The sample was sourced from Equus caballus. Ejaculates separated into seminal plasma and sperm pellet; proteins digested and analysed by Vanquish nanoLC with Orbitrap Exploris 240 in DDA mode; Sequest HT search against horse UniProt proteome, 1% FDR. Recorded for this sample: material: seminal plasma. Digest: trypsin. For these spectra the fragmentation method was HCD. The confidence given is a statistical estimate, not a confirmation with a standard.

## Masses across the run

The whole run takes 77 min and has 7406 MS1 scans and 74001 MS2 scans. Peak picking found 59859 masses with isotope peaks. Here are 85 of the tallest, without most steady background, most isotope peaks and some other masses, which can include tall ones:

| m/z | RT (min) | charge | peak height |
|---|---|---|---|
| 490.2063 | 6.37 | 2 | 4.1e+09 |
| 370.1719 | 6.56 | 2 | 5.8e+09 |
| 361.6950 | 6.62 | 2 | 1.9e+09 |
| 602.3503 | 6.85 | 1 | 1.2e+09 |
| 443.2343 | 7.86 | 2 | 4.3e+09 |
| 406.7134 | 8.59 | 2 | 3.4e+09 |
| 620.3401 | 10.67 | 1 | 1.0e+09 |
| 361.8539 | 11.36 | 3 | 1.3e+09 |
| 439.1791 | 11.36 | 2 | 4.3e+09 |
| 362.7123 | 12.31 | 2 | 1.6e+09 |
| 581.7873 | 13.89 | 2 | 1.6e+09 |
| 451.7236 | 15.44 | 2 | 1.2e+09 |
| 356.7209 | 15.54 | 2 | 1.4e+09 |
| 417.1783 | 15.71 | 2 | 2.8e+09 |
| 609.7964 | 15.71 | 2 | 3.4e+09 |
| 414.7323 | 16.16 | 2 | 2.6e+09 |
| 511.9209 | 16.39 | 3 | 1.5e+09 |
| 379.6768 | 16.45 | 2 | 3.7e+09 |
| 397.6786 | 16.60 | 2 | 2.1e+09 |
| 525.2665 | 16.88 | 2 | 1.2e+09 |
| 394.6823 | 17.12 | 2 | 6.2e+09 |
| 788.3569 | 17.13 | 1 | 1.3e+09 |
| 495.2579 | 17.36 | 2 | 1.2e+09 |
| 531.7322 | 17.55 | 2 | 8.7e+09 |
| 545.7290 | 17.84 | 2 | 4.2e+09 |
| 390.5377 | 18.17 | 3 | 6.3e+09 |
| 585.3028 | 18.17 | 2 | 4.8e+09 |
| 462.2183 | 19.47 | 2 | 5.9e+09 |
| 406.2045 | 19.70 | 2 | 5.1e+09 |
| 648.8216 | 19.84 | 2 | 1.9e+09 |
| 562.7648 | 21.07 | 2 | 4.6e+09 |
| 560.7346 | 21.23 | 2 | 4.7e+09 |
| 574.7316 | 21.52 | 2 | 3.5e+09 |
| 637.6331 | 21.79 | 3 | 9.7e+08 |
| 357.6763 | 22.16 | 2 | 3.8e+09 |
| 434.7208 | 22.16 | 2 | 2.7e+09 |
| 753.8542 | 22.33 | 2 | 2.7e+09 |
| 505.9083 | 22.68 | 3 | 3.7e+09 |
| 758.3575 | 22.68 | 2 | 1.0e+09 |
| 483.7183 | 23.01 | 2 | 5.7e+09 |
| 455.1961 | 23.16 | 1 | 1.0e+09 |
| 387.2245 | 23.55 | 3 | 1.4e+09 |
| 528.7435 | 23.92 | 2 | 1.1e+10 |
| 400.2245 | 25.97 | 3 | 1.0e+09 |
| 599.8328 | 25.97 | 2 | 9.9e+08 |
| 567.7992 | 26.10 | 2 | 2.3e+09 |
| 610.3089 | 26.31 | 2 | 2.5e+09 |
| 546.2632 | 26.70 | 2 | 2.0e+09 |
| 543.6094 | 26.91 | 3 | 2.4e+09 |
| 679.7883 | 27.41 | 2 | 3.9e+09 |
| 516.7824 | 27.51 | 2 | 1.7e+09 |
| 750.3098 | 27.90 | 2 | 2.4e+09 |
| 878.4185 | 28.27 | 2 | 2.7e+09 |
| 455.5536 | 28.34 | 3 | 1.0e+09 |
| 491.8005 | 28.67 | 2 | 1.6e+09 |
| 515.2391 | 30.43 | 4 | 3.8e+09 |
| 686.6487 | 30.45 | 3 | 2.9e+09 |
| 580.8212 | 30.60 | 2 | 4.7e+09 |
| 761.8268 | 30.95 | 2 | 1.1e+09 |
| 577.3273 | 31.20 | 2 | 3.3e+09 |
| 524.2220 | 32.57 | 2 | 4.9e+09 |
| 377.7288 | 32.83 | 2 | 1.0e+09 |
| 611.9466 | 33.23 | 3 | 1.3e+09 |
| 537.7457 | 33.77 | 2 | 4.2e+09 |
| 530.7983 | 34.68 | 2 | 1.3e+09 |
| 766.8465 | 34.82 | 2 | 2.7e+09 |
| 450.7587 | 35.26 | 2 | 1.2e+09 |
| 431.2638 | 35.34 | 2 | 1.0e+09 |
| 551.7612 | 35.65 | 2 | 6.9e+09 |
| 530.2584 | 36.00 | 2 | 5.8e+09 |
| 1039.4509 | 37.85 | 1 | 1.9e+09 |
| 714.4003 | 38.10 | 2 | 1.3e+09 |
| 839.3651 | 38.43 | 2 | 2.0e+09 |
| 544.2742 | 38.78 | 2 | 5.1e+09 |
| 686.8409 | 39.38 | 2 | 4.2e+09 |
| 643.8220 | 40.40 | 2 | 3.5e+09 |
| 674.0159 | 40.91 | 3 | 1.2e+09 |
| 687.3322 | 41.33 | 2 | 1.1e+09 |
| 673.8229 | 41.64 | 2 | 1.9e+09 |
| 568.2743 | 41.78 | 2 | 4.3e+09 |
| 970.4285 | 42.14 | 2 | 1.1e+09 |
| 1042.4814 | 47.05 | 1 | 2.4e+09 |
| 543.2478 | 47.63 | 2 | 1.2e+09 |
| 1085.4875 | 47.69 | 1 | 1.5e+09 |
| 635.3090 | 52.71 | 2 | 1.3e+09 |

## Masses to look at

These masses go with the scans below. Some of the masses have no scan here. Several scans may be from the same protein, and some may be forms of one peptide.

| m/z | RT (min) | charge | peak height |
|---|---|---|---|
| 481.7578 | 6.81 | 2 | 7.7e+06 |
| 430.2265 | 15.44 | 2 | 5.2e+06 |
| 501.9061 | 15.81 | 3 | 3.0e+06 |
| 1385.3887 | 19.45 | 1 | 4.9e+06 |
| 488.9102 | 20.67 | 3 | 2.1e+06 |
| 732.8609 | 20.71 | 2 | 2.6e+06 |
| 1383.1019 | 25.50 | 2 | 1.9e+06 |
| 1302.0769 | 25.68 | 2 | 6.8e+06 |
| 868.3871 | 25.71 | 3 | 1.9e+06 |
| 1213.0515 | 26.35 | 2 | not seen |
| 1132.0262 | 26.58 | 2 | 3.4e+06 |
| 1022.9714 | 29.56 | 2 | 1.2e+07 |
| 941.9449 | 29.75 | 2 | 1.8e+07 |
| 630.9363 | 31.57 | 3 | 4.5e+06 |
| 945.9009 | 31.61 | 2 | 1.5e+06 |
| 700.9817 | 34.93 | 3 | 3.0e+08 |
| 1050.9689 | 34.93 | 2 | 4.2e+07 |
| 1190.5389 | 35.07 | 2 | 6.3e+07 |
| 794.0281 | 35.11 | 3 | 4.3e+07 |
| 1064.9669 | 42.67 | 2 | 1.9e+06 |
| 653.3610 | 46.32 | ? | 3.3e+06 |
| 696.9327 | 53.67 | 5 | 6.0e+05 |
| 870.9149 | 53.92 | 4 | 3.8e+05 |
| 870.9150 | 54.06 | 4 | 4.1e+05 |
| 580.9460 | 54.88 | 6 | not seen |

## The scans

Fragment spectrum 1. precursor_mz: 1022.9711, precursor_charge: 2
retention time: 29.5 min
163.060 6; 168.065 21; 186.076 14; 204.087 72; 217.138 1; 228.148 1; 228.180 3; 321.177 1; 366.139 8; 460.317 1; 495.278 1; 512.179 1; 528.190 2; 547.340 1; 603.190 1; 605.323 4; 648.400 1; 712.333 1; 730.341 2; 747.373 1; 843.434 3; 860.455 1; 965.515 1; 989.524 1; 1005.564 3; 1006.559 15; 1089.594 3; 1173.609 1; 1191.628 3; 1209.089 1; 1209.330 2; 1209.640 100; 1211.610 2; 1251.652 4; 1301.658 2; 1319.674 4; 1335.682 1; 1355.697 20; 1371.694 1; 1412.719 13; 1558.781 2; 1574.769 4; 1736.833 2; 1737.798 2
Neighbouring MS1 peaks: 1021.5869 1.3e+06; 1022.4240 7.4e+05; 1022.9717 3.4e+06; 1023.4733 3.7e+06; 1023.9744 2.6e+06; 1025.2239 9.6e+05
Annotated peaks: 460.317: y4, 547.340: y5 +S, 648.400: y6 +T, 747.373: b7, 860.455: b8 +L, 730.341: b7-NH3, 843.434: b8-NH3, 217.138: a2, 168.065: HexNAc-2H2O oxonium, 186.076: HexNAc-H2O oxonium, 204.087: HexNAc oxonium, 366.139: HexHexNAc oxonium, 528.190: Hex2HexNAc oxonium, 605.323: Y1(2+), 1006.559: Y0, 1209.640: Y1, 1355.697: Y1+Fuc, 1412.719: Y2, 1558.781: Y2+Fuc, 1574.769: Y3, 1736.833: Y4
Assignment: MLN[Glycan:HexNAc2Hex3Fuc1]TSSLLK
Match probability: 90%
Alternative assignments: none found
Protein: Clusterin (CLU, Q29482)

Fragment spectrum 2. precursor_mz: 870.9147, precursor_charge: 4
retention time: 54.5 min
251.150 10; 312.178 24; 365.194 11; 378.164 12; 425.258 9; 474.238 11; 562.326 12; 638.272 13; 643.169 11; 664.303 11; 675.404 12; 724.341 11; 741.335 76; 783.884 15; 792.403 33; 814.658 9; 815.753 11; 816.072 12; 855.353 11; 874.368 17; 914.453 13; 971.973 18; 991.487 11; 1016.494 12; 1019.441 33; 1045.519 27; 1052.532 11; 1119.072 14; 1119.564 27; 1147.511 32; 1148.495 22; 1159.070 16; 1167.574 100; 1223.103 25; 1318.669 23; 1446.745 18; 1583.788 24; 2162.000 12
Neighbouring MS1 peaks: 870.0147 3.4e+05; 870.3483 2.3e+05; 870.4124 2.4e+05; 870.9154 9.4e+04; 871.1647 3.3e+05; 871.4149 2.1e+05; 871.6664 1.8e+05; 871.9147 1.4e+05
Annotated peaks: 312.178: y2 +HR, 425.258: y3 +L, 562.326: y4 +H, 675.404: y5 +L, 1119.564: y9, 1318.669: y11 +AQ, 1446.745: y12 +Q, 1583.788: y13 +H, 792.403: y13(2+), 914.453: y15(2+) +MI, 971.973: y16(2+) +D, 1045.519: y17(2+) +F, 1167.574: y19(2+) +PF, 251.150: b2 +HL, 365.194: b3 +N, 741.335: b6 +FND, 1019.441: b8 +MF, 1147.511: b9 +Q, 783.884: y13-NH3(2+), 1159.070: y19-NH3(2+), 1223.103: y20-NH3(2+), 855.353: b7-NH3
Assignment: HLNFNDMFQPFFDMIHQAQQAMNLHLHR
Match probability: 99%
Alternative assignments: none found
Protein: Clusterin (CLU, Q29482)

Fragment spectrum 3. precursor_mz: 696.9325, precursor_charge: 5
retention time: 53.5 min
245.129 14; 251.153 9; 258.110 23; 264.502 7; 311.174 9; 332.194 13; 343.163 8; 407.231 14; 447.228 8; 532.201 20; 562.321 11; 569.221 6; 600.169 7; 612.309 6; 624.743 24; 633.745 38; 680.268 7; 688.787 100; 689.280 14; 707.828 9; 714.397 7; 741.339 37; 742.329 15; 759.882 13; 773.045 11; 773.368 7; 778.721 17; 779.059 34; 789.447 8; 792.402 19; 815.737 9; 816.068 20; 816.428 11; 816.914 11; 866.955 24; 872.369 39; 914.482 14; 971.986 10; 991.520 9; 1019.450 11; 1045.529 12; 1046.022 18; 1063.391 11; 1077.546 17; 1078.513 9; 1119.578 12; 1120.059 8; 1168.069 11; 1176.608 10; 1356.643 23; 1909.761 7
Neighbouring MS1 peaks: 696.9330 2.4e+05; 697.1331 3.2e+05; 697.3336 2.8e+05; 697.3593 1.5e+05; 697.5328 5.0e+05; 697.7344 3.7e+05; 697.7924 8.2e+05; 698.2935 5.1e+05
The same neutral mass as scan 2, in a different charge state. The peaks in common include that scan's b2, b6, b8, y4, y9, y13(2+), y16(2+) and y17(2+).
Annotated peaks: 562.321: y4, 789.447: y6 +NL, 991.520: y8 +AM, 1119.578: y9 +Q, 792.402: y13(2+), 914.482: y15(2+) +MI, 971.986: y16(2+) +D, 1045.529: y17(2+) +F, 778.721: y19(3+) +PF, 251.153: b2 +HL, 741.339: b6, 872.369: b7 +M, 1019.450: b8 +F, 779.059: y19(3+) isotope, 1046.022: y17(2+) isotope
Assignment: HLNFNDMFQPFFDMIHQAQQAMNLHLHR
Match probability: 90%
Alternative assignments: none found
Protein: Clusterin (CLU, Q29482)

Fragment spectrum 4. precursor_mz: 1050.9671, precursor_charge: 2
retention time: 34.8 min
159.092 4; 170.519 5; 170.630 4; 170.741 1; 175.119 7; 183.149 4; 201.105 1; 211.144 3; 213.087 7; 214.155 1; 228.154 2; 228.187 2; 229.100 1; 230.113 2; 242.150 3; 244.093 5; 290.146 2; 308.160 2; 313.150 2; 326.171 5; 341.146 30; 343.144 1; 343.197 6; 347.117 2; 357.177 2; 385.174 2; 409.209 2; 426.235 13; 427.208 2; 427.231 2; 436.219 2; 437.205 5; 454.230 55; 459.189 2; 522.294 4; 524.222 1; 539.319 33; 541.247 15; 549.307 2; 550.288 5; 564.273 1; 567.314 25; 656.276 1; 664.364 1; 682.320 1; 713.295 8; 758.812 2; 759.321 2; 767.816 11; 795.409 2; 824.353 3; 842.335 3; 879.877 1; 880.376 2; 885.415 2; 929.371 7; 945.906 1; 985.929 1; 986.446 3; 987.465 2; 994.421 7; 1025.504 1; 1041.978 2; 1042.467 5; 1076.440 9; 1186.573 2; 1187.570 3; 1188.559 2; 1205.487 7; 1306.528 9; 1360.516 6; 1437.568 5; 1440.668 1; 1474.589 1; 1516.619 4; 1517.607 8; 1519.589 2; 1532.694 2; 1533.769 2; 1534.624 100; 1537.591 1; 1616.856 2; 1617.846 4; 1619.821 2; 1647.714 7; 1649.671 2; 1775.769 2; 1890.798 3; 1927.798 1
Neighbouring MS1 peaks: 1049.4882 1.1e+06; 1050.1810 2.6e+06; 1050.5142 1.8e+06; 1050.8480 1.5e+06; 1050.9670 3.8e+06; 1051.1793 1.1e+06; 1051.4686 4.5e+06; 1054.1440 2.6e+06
Annotated peaks: 175.119: y1 +R, 290.146: y2 +D, 427.208: y3 +H, 541.247: y4 +N, 656.276: y5 +D, 713.295: y6 +G, 842.335: y7 +E, 929.371: y8 +S, 1076.440: y9 +F, 1205.487: y10 +E, 1306.528: y11 +T, 1437.568: y12 +M, 1534.624: y13 +P, 767.816: y13(2+), 1647.714: y14 +L, 824.353: y14(2+), 1775.769: y15 +Q, 1890.798: y16 +D, 945.906: y16(2+), 994.421: y17(2+) +P, 211.144: b2 +LP, 326.171: b3 +D, 454.230: b4 +Q, 567.314: b5 +L, 664.364: b6 +P, 795.409: b7 +M, 1025.504: b9 +TE, 524.222: y4-NH3, 1516.619: y13-H2O, 1517.607: y13-NH3, 758.812: y13-H2O(2+), 879.877: y15-NH3(2+), 308.160: b3-H2O, 436.219: b4-H2O, 437.205: b4-NH3, 549.307: b5-H2O, 550.288: b5-NH3, 183.149: a2, 426.235: a4, 539.319: a5, 1042.467: precursor-NH3(2+), 201.105: internal-PM-CO, 213.087: internal-PD, 214.155: internal-QL-CO, 229.100: internal-PM, 242.150: internal-QL, 244.093: internal-DQ, 341.146: internal-PDQ, 357.177: internal-DQL, 459.189: internal-PMTE, 682.320: internal-PDQLPM, 880.376: y15-NH3(2+) isotope
Assignment: LPDQLPMTEFSEGDNHDR
Match probability: 99%
Alternative assignments: none found
Protein: Clusterin (CLU, Q29482)

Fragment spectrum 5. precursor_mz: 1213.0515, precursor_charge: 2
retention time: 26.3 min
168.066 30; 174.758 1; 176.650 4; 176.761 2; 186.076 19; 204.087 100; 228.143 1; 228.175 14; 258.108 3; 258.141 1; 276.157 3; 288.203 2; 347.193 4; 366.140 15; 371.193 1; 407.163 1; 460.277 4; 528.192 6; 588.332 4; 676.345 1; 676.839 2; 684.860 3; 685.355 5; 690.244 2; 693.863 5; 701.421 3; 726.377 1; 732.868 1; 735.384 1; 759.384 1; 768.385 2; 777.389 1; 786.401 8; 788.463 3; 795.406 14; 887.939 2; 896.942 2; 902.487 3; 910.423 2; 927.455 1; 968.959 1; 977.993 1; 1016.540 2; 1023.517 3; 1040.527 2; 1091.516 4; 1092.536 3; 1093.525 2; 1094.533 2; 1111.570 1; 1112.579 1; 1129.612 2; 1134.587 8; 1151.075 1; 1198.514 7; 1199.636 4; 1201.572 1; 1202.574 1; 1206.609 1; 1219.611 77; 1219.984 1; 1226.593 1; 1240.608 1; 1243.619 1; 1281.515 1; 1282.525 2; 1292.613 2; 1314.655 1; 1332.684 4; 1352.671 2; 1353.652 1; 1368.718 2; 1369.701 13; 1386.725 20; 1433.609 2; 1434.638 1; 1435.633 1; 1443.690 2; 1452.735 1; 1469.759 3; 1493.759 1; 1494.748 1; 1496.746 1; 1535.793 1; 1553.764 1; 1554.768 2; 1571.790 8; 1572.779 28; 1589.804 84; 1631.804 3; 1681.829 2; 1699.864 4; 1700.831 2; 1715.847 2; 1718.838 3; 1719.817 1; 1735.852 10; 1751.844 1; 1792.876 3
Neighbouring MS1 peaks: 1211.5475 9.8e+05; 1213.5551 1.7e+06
Annotated peaks: 276.157: y2 +EK, 347.193: y3 +A, 460.277: y4 +L, 588.332: y5 +Q, 701.421: y6 +L, 788.463: y7 +S, 902.487: y8 +N, 1016.540: y9 +N, 1129.612: y10 +L, 258.108: b2 +QE, 371.193: b3 +L, 927.455: b8, 1040.527: b9 +L, 1111.570: b10 +A, 1240.608: b11 +E, 258.141: y2-H2O, 1112.579: y10-NH3, 910.423: b8-NH3, 1023.517: b9-NH3, 1094.533: b10-NH3, 168.066: HexNAc-2H2O oxonium, 186.076: HexNAc-H2O oxonium, 204.087: HexNAc oxonium, 366.140: HexHexNAc oxonium, 528.192: Hex2HexNAc oxonium, 693.863: Y0(2+), 795.406: Y1(2+), 896.942: Y2(2+), 1386.725: Y0, 1589.804: Y1, 1735.852: Y1+Fuc, 1792.876: Y2
Assignment: QELN[Glycan:HexNAc2Hex3Fuc1]NSLQLAEK
Match probability: 90%
Alternative assignments: none found
Protein: Clusterin (CLU, Q29482)

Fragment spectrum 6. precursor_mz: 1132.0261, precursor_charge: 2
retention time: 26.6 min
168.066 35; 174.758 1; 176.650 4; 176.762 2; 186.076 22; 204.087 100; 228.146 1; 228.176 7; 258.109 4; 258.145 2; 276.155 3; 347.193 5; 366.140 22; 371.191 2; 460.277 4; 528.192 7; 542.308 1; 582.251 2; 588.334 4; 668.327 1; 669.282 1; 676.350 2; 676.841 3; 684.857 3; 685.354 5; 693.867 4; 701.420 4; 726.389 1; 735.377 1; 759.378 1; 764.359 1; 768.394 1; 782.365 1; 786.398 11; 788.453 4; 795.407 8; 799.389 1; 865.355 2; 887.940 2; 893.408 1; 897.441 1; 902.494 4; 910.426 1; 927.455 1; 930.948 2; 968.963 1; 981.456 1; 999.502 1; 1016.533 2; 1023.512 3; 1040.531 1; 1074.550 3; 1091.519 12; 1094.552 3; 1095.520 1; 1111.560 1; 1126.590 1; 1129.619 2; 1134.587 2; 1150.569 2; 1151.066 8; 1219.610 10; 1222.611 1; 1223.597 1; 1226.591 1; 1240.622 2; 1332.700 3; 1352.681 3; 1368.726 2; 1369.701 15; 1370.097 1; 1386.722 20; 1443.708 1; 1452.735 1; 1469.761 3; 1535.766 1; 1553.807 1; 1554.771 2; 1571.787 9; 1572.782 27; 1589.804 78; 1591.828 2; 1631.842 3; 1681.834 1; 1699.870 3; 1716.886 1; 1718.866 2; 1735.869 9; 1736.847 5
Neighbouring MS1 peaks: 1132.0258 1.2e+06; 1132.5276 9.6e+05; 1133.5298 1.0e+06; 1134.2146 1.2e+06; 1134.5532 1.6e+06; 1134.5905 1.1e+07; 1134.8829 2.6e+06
Annotated peaks: 276.155: y2 +EK, 347.193: y3 +A, 460.277: y4 +L, 588.334: y5 +Q, 701.420: y6 +L, 788.453: y7 +S, 902.494: y8 +N, 1016.533: y9 +N, 1129.619: y10 +L, 258.109: b2 +QE, 371.191: b3 +L, 799.389: b7, 927.455: b8 +Q, 1040.531: b9 +L, 1111.560: b10 +A, 1240.622: b11 +E, 258.145: y2-H2O, 999.502: y9-NH3, 582.251: b5-NH3, 669.282: b6-NH3, 782.365: b7-NH3, 910.426: b8-NH3, 1023.512: b9-NH3, 1094.552: b10-NH3, 1222.611: b11-H2O, 1223.597: b11-NH3, 168.066: HexNAc-2H2O oxonium, 186.076: HexNAc-H2O oxonium, 204.087: HexNAc oxonium, 366.140: HexHexNAc oxonium, 528.192: Hex2HexNAc oxonium, 693.867: Y0(2+), 795.407: Y1(2+), 1386.722: Y0, 1589.804: Y1, 1735.869: Y1+Fuc
Assignment: QELN[Glycan:HexNAc2Hex2Fuc1]NSLQLAEK
Match probability: 90%
Alternative assignments: none found
Protein: Clusterin (CLU, Q29482)

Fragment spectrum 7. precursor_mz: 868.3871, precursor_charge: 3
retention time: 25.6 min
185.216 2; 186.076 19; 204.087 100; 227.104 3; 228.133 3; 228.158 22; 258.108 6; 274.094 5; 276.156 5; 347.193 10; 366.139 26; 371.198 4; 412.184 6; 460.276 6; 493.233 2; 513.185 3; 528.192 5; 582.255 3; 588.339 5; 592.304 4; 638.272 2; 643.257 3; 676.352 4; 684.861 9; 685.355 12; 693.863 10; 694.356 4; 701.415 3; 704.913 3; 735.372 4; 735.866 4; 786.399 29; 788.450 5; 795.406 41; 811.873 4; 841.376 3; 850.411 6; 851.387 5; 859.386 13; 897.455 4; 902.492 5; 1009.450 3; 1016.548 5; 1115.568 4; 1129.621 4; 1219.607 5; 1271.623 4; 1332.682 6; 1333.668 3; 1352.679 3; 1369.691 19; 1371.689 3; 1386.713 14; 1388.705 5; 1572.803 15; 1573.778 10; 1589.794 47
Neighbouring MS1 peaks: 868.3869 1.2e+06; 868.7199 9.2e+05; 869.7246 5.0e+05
Annotated peaks: 276.156: y2 +EK, 347.193: y3 +A, 460.276: y4 +L, 588.339: y5 +Q, 701.415: y6 +L, 788.450: y7 +S, 902.492: y8 +N, 1016.548: y9 +N, 1129.621: y10 +L, 258.108: b2 +QE, 371.198: b3 +L, 582.255: b5-NH3, 186.076: HexNAc-H2O oxonium, 204.087: HexNAc oxonium, 366.139: HexHexNAc oxonium, 528.192: Hex2HexNAc oxonium, 693.863: Y0(2+), 795.406: Y1(2+), 1386.713: Y0, 1589.794: Y1, 228.133: internal-LN
Assignment: QELNNSLQLAEK with an N-glycan of about 1216 Da, composition not settled
Match probability: 90%
Alternative assignments: none found
Protein: Clusterin (CLU, Q29482)

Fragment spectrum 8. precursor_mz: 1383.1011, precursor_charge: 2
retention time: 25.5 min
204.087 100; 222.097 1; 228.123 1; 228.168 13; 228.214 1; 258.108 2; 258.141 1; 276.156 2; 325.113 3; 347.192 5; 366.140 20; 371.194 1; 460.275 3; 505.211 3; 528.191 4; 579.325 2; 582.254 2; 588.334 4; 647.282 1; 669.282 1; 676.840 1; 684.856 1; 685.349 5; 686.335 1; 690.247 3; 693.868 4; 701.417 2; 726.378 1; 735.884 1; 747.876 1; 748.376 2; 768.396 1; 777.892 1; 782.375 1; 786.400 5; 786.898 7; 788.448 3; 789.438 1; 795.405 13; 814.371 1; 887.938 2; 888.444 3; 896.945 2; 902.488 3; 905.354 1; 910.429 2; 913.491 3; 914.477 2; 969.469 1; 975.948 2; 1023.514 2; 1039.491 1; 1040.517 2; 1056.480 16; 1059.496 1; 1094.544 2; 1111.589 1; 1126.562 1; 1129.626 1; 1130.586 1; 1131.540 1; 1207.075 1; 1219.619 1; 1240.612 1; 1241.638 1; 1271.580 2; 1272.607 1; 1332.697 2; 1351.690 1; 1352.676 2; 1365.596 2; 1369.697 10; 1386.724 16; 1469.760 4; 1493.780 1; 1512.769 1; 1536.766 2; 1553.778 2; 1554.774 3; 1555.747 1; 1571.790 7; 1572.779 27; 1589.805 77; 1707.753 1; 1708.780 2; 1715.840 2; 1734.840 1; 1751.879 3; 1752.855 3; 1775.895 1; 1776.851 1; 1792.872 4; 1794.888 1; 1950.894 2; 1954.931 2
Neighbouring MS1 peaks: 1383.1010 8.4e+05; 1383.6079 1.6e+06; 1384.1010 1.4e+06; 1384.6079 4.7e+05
Annotated peaks: 276.156: y2 +EK, 347.192: y3 +A, 460.275: y4 +L, 588.334: y5 +Q, 701.417: y6 +L, 788.448: y7 +S, 902.488: y8 +N, 1129.626: y10 +LN, 258.108: b2 +QE, 371.194: b3 +L, 1240.612: b11, 258.141: y2-H2O, 1241.638: y11-NH3, 582.254: b5-NH3, 669.282: b6-NH3, 782.375: b7-NH3, 910.429: b8-NH3, 1023.514: b9-NH3, 1094.544: b10-NH3, 204.087: HexNAc oxonium, 366.140: HexHexNAc oxonium, 528.191: Hex2HexNAc oxonium, 693.868: Y0(2+), 795.405: Y1(2+), 896.945: Y2(2+), 1386.724: Y0, 1589.805: Y1, 1792.872: Y2, 1954.931: Y3
Assignment: QELN[Glycan:HexNAc2Hex6]NSLQLAEK
Match probability: 90%
Alternative assignments: none found
Protein: Clusterin (CLU, Q29482)

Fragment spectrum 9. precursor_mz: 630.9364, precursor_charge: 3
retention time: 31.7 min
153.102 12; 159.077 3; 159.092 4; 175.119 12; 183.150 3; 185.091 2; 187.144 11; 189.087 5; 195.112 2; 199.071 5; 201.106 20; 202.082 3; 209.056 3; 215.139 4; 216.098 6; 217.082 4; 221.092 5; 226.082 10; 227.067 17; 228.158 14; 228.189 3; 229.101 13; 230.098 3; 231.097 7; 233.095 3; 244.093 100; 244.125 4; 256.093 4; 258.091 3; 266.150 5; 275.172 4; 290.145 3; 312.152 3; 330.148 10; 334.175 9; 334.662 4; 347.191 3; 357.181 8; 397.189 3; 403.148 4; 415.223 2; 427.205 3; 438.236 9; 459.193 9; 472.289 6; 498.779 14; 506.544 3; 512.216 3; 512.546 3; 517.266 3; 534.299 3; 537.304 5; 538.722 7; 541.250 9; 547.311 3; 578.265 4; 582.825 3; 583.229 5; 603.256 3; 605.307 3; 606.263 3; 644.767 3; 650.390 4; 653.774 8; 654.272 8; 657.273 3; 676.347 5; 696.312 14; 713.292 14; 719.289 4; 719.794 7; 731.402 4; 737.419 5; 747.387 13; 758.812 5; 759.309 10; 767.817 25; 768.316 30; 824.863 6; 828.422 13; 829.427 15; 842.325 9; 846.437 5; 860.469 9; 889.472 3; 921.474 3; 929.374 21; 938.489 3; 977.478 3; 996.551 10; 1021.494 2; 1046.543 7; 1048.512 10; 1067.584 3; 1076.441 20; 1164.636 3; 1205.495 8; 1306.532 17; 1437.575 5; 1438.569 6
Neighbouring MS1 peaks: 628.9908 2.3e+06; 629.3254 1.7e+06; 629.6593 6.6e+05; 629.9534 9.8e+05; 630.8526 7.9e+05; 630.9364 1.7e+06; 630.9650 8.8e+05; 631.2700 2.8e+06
Compared with scan 4, this peptide measures about 210.13 Da lighter. Recurring here: scan 4's y4, y6, y8, y9, y10, y11, y12 and y13(2+). Moved by the same mass, divided by the ion's charge: that scan's b4 to 244.093 (b2 here), b5 to 357.181 (b3 here), y14(2+) to 719.289 (y12(2+) here).
Annotated peaks: 175.119: y1 +R, 290.145: y2 +D, 427.205: y3 +H, 541.250: y4 +N, 713.292: y6 +GD, 929.374: y8 +SE, 1076.441: y9 +F, 538.722: y9(2+), 1205.495: y10 +E, 1306.532: y11 +T, 653.774: y11(2+), 1437.575: y12 +M, 719.289: y12(2+), 767.817: y13(2+) +P, 512.216: y13(3+), 244.093: b2 +DQ, 357.181: b3 +L, 644.767: y11-H2O(2+), 758.812: y13-H2O(2+), 759.309: y13-NH3(2+), 226.082: b2-H2O, 227.067: b2-NH3, 216.098: a2, 189.087: internal-SE-CO, 199.071: internal-SE-H2O, 201.106: internal-PM-CO, 217.082: internal-SE, 229.101: internal-PM, 231.097: internal-TE, 233.095: internal-MT, 330.148: internal-PMT, 459.193: internal-PMTE, 606.263: internal-PMTEF, 512.546: y13(3+) isotope, 654.272: y11(2+) isotope, 719.794: y12(2+) isotope, 768.316: y13(2+) isotope, 1438.569: y12 isotope
Assignment: DQLPMTEFSEGDNHDR
Match probability: 99%
Alternative assignments: none found
Protein: Clusterin (CLU, Q29482)

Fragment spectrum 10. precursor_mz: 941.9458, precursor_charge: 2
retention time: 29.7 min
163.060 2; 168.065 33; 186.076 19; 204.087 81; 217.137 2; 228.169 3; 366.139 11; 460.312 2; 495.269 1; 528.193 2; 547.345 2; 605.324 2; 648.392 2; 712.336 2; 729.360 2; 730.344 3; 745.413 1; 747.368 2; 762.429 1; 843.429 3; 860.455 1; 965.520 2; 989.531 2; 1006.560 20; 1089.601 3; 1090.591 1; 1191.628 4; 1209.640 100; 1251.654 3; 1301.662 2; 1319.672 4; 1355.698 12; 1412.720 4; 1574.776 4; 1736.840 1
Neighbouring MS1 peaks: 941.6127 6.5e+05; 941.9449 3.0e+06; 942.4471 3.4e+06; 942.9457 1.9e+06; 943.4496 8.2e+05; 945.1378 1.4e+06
Annotated peaks: 460.312: y4, 547.345: y5 +S, 648.392: y6 +T, 762.429: y7 +N, 747.368: b7, 860.455: b8 +L, 745.413: y7-NH3, 729.360: b7-H2O, 730.344: b7-NH3, 843.429: b8-NH3, 217.137: a2, 168.065: HexNAc-2H2O oxonium, 186.076: HexNAc-H2O oxonium, 204.087: HexNAc oxonium, 366.139: HexHexNAc oxonium, 528.193: Hex2HexNAc oxonium, 605.324: Y1(2+), 1006.560: Y0, 1209.640: Y1, 1355.698: Y1+Fuc, 1412.720: Y2, 1574.776: Y3, 1736.840: Y4
Assignment: MLN[Glycan:HexNAc2Hex2Fuc1]TSSLLK
Match probability: 90%
Alternative assignments: none found
Protein: Clusterin (CLU, Q29482)

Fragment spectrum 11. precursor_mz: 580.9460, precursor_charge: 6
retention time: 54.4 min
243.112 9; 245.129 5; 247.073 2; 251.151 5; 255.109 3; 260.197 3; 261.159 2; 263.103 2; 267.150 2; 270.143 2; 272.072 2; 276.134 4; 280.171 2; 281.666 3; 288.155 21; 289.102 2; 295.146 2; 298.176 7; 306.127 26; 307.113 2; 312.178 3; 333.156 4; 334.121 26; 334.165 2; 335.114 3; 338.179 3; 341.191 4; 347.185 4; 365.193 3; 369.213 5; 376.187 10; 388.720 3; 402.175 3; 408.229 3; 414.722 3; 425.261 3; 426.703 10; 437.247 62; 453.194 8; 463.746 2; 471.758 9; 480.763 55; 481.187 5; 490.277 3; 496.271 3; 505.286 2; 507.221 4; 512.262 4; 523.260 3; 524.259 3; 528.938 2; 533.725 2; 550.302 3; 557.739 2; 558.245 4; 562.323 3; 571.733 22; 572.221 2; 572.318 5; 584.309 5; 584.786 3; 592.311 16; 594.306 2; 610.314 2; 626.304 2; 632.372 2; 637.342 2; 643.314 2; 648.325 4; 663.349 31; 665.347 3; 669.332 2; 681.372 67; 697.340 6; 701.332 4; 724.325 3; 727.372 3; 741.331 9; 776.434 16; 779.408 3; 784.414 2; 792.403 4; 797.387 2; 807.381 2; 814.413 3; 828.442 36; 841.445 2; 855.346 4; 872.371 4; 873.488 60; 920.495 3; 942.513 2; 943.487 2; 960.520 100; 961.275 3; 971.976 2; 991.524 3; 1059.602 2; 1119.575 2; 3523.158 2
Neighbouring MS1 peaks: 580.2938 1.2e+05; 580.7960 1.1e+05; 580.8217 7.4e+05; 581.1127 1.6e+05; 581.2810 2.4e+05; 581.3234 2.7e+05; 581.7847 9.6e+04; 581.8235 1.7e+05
Same neutral mass as scan 2, in a different charge state and at about the same time. Shared peaks include that scan's b3, b6, y2, y3, y4, y9, y13(2+) and y16(2+).
Annotated peaks: 312.178: y2 +HR, 425.261: y3 +L, 562.323: y4 +H, 281.666: y4(2+), 920.495: y7 +MNL, 991.524: y8 +A, 496.271: y8(2+), 1119.575: y9 +Q, 792.403: y13(2+), 971.976: y16(2+) +DMI, 648.325: y16(3+), 697.340: y17(3+) +F, 251.151: b2 +HL, 365.193: b3 +N, 512.262: b4 +F, 626.304: b5 +N, 741.331: b6 +D, 872.371: b7 +M, 295.146: y2-NH3, 347.185: b3-H2O, 855.346: b7-NH3
Assignment: HLNFNDMFQPFFDMIHQAQQAMNLHLHR
Match probability: 90%
Alternative assignments: none found
Protein: Clusterin (CLU, Q29482)

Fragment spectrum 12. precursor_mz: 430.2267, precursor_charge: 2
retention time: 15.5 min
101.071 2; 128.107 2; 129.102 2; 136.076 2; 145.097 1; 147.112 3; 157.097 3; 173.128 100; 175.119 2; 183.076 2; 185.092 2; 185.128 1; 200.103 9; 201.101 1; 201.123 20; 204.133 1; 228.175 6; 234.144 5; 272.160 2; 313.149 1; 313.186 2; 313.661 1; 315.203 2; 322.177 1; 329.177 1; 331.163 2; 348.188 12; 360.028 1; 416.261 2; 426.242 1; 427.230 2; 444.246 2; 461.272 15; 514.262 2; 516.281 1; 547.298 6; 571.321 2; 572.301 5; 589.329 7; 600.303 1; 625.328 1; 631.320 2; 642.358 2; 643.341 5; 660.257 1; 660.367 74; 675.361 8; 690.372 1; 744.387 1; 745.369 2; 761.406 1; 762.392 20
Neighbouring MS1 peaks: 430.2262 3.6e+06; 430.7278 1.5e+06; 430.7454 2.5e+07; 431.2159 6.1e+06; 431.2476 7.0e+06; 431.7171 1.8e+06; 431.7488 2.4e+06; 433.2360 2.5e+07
Annotated peaks: 175.119: y1 +R, 416.261: y3 +QL, 547.298: y4 +M, 675.361: y5 +Q, 762.392: y6 +S, 185.092: b2 +PS, 313.149: b3 +Q, 744.387: y6-H2O, 745.369: y6-NH3, 157.097: a2, 101.071: Imm-Q
Assignment: PSQMQLR
Match probability: 75%
Alternative assignments: none found
Protein: Clusterin (CLU, Q29482), if the peptide is right

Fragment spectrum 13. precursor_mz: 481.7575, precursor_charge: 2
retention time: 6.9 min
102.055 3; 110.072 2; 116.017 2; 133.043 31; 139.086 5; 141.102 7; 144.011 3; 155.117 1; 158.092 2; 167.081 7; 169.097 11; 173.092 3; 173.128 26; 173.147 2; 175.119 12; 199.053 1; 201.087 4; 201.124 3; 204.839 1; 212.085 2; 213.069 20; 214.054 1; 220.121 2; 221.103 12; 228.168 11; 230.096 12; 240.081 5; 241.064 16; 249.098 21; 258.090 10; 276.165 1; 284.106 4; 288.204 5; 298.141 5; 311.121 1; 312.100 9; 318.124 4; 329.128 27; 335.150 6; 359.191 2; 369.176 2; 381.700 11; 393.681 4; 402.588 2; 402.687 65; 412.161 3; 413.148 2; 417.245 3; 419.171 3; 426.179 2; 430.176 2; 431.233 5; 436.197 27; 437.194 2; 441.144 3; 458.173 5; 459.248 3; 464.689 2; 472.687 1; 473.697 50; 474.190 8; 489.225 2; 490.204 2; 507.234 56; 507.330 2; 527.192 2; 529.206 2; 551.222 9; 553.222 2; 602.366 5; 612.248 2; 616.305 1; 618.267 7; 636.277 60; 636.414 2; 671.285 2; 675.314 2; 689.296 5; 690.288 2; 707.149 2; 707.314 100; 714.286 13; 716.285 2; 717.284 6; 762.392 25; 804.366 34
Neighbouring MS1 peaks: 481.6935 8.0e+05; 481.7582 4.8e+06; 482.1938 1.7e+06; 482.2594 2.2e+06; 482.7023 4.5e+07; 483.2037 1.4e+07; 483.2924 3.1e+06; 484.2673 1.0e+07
Annotated peaks: 175.119: y1 +R, 288.204: y2 +I, 417.245: y3 +E, 602.366: y4 +K[Carbamidomethyl], 762.392: y5 +C[Carbamidomethyl], 381.700: y5(2+), 431.233: y6(2+) +V, 201.124: b2 +TV, 675.314: b5 +C[Carbamidomethyl]K[Carbamidomethyl]E, 158.092: y1-NH3, 173.128: a2, 102.055: Imm-E, 133.043: Imm-C(cam)
Assignment: TVC[Carbamidomethyl]K[Carbamidomethyl]EIR
Match probability: 40%
Alternative assignments: none found
Protein: Clusterin (CLU, Q29482), if the peptide is right

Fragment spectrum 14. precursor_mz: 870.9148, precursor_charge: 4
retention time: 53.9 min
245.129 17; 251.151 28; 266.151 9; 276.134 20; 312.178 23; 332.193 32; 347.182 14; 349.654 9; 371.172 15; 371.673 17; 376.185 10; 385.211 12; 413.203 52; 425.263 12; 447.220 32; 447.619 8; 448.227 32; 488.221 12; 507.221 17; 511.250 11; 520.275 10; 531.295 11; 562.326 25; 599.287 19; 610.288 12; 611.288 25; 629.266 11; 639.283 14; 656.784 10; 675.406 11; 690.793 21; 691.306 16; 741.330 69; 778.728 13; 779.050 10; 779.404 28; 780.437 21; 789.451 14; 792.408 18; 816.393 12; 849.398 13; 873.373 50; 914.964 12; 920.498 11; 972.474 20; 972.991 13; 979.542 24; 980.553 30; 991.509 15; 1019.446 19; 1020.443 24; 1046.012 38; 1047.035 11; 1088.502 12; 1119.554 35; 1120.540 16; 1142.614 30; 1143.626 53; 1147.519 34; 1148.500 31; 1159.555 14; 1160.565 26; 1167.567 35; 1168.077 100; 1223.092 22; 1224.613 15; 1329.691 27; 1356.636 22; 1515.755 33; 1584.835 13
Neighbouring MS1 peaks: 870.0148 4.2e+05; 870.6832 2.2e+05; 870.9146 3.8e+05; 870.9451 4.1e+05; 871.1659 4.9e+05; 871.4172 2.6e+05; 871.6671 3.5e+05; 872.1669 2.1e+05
The same precursor as scan 2. Shared peaks include scan 2's b8, b9, y2, y3, y4, y5, y13(2+) and y19(2+).
Annotated peaks: 312.178: y2 +HR, 425.263: y3 +L, 562.326: y4 +H, 675.406: y5 +L, 789.451: y6 +N, 920.498: y7 +M, 991.509: y8 +A, 792.408: y13(2+), 1167.567: y19(2+), 778.728: y19(3+), 251.151: b2 +HL, 741.330: b6, 371.172: b6(2+), 1019.446: b8 +MF, 1147.519: b9 +Q, 1223.092: y20-NH3(2+), 347.182: b3-H2O, 1020.443: b8 isotope
Assignment: HLNFNDMFQPFFDMIHQAQQAMNLHLHR
Match probability: 90%
Alternative assignments: none found
Protein: Clusterin (CLU, Q29482)

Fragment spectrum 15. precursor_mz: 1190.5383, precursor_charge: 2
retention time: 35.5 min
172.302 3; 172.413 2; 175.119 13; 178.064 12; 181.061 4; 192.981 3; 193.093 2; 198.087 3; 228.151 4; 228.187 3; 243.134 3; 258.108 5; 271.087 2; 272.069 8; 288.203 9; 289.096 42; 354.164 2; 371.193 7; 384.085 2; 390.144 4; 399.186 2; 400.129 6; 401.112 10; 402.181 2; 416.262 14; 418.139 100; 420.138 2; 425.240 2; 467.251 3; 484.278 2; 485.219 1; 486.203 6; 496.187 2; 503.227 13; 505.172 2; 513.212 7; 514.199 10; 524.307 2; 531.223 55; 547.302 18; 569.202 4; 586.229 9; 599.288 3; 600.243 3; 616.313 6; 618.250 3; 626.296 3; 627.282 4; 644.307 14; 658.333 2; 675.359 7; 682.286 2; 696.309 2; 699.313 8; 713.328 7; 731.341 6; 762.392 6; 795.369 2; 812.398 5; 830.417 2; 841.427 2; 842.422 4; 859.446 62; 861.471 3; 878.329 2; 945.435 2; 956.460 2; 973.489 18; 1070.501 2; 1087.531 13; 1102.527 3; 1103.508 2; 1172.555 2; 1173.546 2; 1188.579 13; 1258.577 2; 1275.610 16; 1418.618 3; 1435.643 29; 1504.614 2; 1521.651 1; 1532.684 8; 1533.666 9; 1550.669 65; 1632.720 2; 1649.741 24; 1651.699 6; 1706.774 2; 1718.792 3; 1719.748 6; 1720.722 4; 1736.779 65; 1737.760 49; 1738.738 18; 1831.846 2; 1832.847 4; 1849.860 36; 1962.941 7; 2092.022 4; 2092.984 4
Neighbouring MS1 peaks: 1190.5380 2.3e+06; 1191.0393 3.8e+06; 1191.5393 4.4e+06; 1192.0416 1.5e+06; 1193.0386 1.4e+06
Annotated peaks: 175.119: y1 +R, 288.203: y2 +L, 416.262: y3 +Q, 547.302: y4 +M, 675.359: y5 +Q, 762.392: y6 +S, 859.446: y7 +P, 973.489: y8 +N, 1087.531: y9 +N, 1188.579: y10 +T, 1275.610: y11 +S, 1435.643: y12 +C[Carbamidomethyl], 1550.669: y13 +D, 1649.741: y14 +V, 1736.779: y15 +S, 1849.860: y16 +L, 1962.941: y17 +I, 289.096: b2 +C[Carbamidomethyl]Q, 418.139: b3 +E, 531.223: b4 +I, 644.307: b5 +L, 731.341: b6 +S, 945.435: b8 +VD, 658.333: y5-NH3, 842.422: y7-NH3, 956.460: y8-NH3, 1070.501: y9-NH3, 1258.577: y11-NH3, 1418.618: y12-NH3, 1632.720: y14-NH3, 1719.748: y15-NH3, 1831.846: y16-H2O, 271.087: b2-H2O, 272.069: b2-NH3, 400.129: b3-H2O, 401.112: b3-NH3, 513.212: b4-H2O, 514.199: b4-NH3, 626.296: b5-H2O, 627.282: b5-NH3, 713.328: b6-H2O, 812.398: b7-H2O, 1504.614: b13-NH3, 390.144: a3, 503.227: a4, 616.313: a5, 243.134: internal-EI, 258.108: internal-QE, 371.193: internal-QEI, 484.278: internal-QEIL, 1832.847: y16-H2O isotope
Assignment: C[Carbamidomethyl]QEILSVDC[Carbamidomethyl]STNNPSQMQLR
Match probability: 99%
Alternative assignments: none found
Protein: Clusterin (CLU, Q29482)

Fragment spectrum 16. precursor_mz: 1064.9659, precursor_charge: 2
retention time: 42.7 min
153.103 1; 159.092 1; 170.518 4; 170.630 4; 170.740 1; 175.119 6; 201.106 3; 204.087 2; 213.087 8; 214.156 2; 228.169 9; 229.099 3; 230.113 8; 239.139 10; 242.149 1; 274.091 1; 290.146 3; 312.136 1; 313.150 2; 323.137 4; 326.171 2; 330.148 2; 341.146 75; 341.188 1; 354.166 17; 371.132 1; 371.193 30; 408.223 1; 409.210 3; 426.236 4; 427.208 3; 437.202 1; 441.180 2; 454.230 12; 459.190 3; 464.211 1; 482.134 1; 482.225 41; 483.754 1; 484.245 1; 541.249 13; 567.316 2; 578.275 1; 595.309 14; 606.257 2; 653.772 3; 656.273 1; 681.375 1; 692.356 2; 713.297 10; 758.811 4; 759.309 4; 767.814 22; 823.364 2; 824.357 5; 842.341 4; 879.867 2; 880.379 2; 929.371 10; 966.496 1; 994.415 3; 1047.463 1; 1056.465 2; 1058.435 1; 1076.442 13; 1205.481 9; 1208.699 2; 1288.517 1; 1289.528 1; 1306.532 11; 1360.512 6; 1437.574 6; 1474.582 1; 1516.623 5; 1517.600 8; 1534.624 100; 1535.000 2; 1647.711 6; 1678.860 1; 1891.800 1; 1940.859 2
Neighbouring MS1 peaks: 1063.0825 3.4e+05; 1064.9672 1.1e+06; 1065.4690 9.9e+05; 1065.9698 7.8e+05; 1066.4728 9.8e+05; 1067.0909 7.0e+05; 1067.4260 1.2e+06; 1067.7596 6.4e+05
Relative to scan 4, the neutral mass is about 28.00 Da heavier. Shared peaks include that scan's y10, y11, y12, y13, y13(2+), y14, y14(2+) and y17(2+). Shifted by that mass: scan 4's b2 to 239.139, b3 to 354.166, b4 to 482.225, b5 to 595.309, b6 to 692.356.
Annotated peaks: 175.119: y1 +R, 290.146: y2 +D, 427.208: y3 +H, 541.249: y4 +N, 656.273: y5 +D, 713.297: y6 +G, 842.341: y7 +E, 929.371: y8 +S, 1076.442: y9 +F, 1205.481: y10 +E, 1306.532: y11 +T, 653.772: y11(2+), 1437.574: y12 +M, 1534.624: y13 +P, 767.814: y13(2+), 1647.711: y14 +L, 824.357: y14(2+), 994.415: y17(2+) +PDQ, 239.139: b2 +[Formyl]-LP, 354.166: b3 +D, 482.225: b4 +Q, 595.309: b5 +L, 692.356: b6 +P, 1058.435: y9-H2O, 1288.517: y11-H2O, 1516.623: y13-H2O, 1517.600: y13-NH3, 758.811: y13-H2O(2+), 759.309: y13-NH3(2+), 879.867: y15-NH3(2+), 464.211: b4-H2O, 326.171: a3, 454.230: a4, 567.316: a5, 201.106: internal-PM-CO, 213.087: internal-PD, 214.156: internal-QL-CO, 229.099: internal-PM, 242.149: internal-QL, 312.136: internal-PMT-H2O, 330.148: internal-PMT, 341.146: internal-PDQ, 459.190: internal-PMTE, 606.257: internal-PMTEF, 1289.528: y11-H2O isotope
Assignment: [Formyl]-LPDQLPMTEFSEGDNHDR
Match probability: 90%
Alternative assignments: none found
Protein: Clusterin (CLU, Q29482)

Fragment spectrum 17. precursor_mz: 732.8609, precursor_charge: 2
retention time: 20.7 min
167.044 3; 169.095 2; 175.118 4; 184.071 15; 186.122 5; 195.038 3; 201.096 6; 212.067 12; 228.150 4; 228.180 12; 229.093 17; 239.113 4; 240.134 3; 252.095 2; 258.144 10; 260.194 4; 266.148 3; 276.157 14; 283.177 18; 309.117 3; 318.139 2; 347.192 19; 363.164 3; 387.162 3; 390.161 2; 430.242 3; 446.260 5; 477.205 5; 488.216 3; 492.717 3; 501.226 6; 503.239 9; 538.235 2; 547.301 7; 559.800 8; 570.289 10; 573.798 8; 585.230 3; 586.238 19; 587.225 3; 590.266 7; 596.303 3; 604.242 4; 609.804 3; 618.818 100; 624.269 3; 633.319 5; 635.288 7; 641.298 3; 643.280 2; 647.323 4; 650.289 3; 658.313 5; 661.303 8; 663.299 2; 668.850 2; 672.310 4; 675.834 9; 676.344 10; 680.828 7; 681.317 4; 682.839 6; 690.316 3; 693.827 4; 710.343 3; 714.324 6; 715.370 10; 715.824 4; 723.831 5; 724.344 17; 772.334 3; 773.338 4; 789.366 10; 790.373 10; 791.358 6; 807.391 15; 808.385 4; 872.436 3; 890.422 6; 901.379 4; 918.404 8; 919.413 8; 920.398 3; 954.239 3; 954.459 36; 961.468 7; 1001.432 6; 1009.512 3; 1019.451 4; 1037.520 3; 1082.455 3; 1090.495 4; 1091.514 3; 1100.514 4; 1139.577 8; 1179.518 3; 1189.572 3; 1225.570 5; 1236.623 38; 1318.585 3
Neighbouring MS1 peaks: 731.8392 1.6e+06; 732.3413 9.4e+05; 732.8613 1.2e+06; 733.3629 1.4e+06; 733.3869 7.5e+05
Annotated peaks: 276.157: y2 +EK, 347.192: y3 +A, 446.260: y4 +V, 547.301: y5 +T, 676.344: y6 +E, 807.391: y7 +M, 954.459: y8 +F, 1139.577: y9 +K[Carbamidomethyl], 570.289: y9(2+), 1236.623: y10 +P, 618.818: y10(2+), 675.834: y11(2+) +N, 229.093: b2 +NN, 789.366: b6, 918.404: b7 +E, 1019.451: b8 +T, 1189.572: b10 +VA, 1318.585: b11 +E, 258.144: y2-H2O, 790.373: y7-NH3, 609.804: y10-H2O(2+), 212.067: b2-NH3, 309.117: b3-NH3, 641.298: b5-NH3, 772.334: b6-NH3, 901.379: b7-NH3, 1001.432: b8-H2O, 501.226: b8-H2O(2+), 1100.514: b9-H2O, 201.096: a2, 724.344: precursor-NH3(2+), 283.177: internal-PK[Carbamidomethyl], 430.242: internal-PK[Carbamidomethyl]F, 919.413: b7 isotope
Assignment: NNPK[Carbamidomethyl]FMETVAEK
Match probability: 90%
Alternative assignments: none found
Protein: Clusterin (CLU, Q29482)

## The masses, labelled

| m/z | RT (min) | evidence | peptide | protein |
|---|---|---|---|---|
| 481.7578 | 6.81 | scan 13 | TVC[Carbamidomethyl]K[Carbamidomethyl]EIR (only a guess) | CLU, if the peptide is right |
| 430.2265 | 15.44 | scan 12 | PSQMQLR (uncertain) | CLU, if the peptide is right |
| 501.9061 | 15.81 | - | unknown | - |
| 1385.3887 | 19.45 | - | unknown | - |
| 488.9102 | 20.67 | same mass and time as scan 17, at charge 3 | NNPK[Carbamidomethyl]FMETVAEK | CLU |
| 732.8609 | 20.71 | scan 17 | NNPK[Carbamidomethyl]FMETVAEK | CLU |
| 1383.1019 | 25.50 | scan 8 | QELN[Glycan:HexNAc2Hex6]NSLQLAEK | CLU |
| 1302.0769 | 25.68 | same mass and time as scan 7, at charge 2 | QELNNSLQLAEK plus an N-glycan near 1216 Da; its composition is open | CLU |
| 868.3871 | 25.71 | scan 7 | QELNNSLQLAEK, glycosylated (about 1216 Da of glycan, composition uncertain) | CLU |
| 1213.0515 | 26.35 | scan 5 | QELN[Glycan:HexNAc2Hex3Fuc1]NSLQLAEK | CLU |
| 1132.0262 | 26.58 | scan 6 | QELN[Glycan:HexNAc2Hex2Fuc1]NSLQLAEK | CLU |
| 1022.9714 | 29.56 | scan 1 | MLN[Glycan:HexNAc2Hex3Fuc1]TSSLLK | CLU |
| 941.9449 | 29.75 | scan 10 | MLN[Glycan:HexNAc2Hex2Fuc1]TSSLLK | CLU |
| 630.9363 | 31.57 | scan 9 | DQLPMTEFSEGDNHDR | CLU |
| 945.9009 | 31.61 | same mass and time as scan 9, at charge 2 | DQLPMTEFSEGDNHDR | CLU |
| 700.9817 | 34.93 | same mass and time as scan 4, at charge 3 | LPDQLPMTEFSEGDNHDR | CLU |
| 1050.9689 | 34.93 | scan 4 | LPDQLPMTEFSEGDNHDR | CLU |
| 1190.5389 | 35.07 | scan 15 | C[Carbamidomethyl]QEILSVDC[Carbamidomethyl]STNNPSQMQLR | CLU |
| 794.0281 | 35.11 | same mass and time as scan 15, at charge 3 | C[Carbamidomethyl]QEILSVDC[Carbamidomethyl]STNNPSQMQLR | CLU |
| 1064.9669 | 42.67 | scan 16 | [Formyl]-LPDQLPMTEFSEGDNHDR | CLU |
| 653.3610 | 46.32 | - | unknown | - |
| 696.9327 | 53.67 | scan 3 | HLNFNDMFQPFFDMIHQAQQAMNLHLHR | CLU |
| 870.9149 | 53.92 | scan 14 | HLNFNDMFQPFFDMIHQAQQAMNLHLHR | CLU |
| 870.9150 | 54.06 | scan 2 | HLNFNDMFQPFFDMIHQAQQAMNLHLHR | CLU |
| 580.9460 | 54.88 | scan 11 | HLNFNDMFQPFFDMIHQAQQAMNLHLHR | CLU |

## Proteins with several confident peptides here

- Scans 1, 2, 3, 4, 5, 6, 7, 8, 9, 10, 11, 14, 15, 16 and 17: 7 peptides of Clusterin (CLU, Q29482). These scans cover residues 237-282, 305-336, 352-360 and 426-437 of its 449 residues. Scans 12 and 13 may belong here too.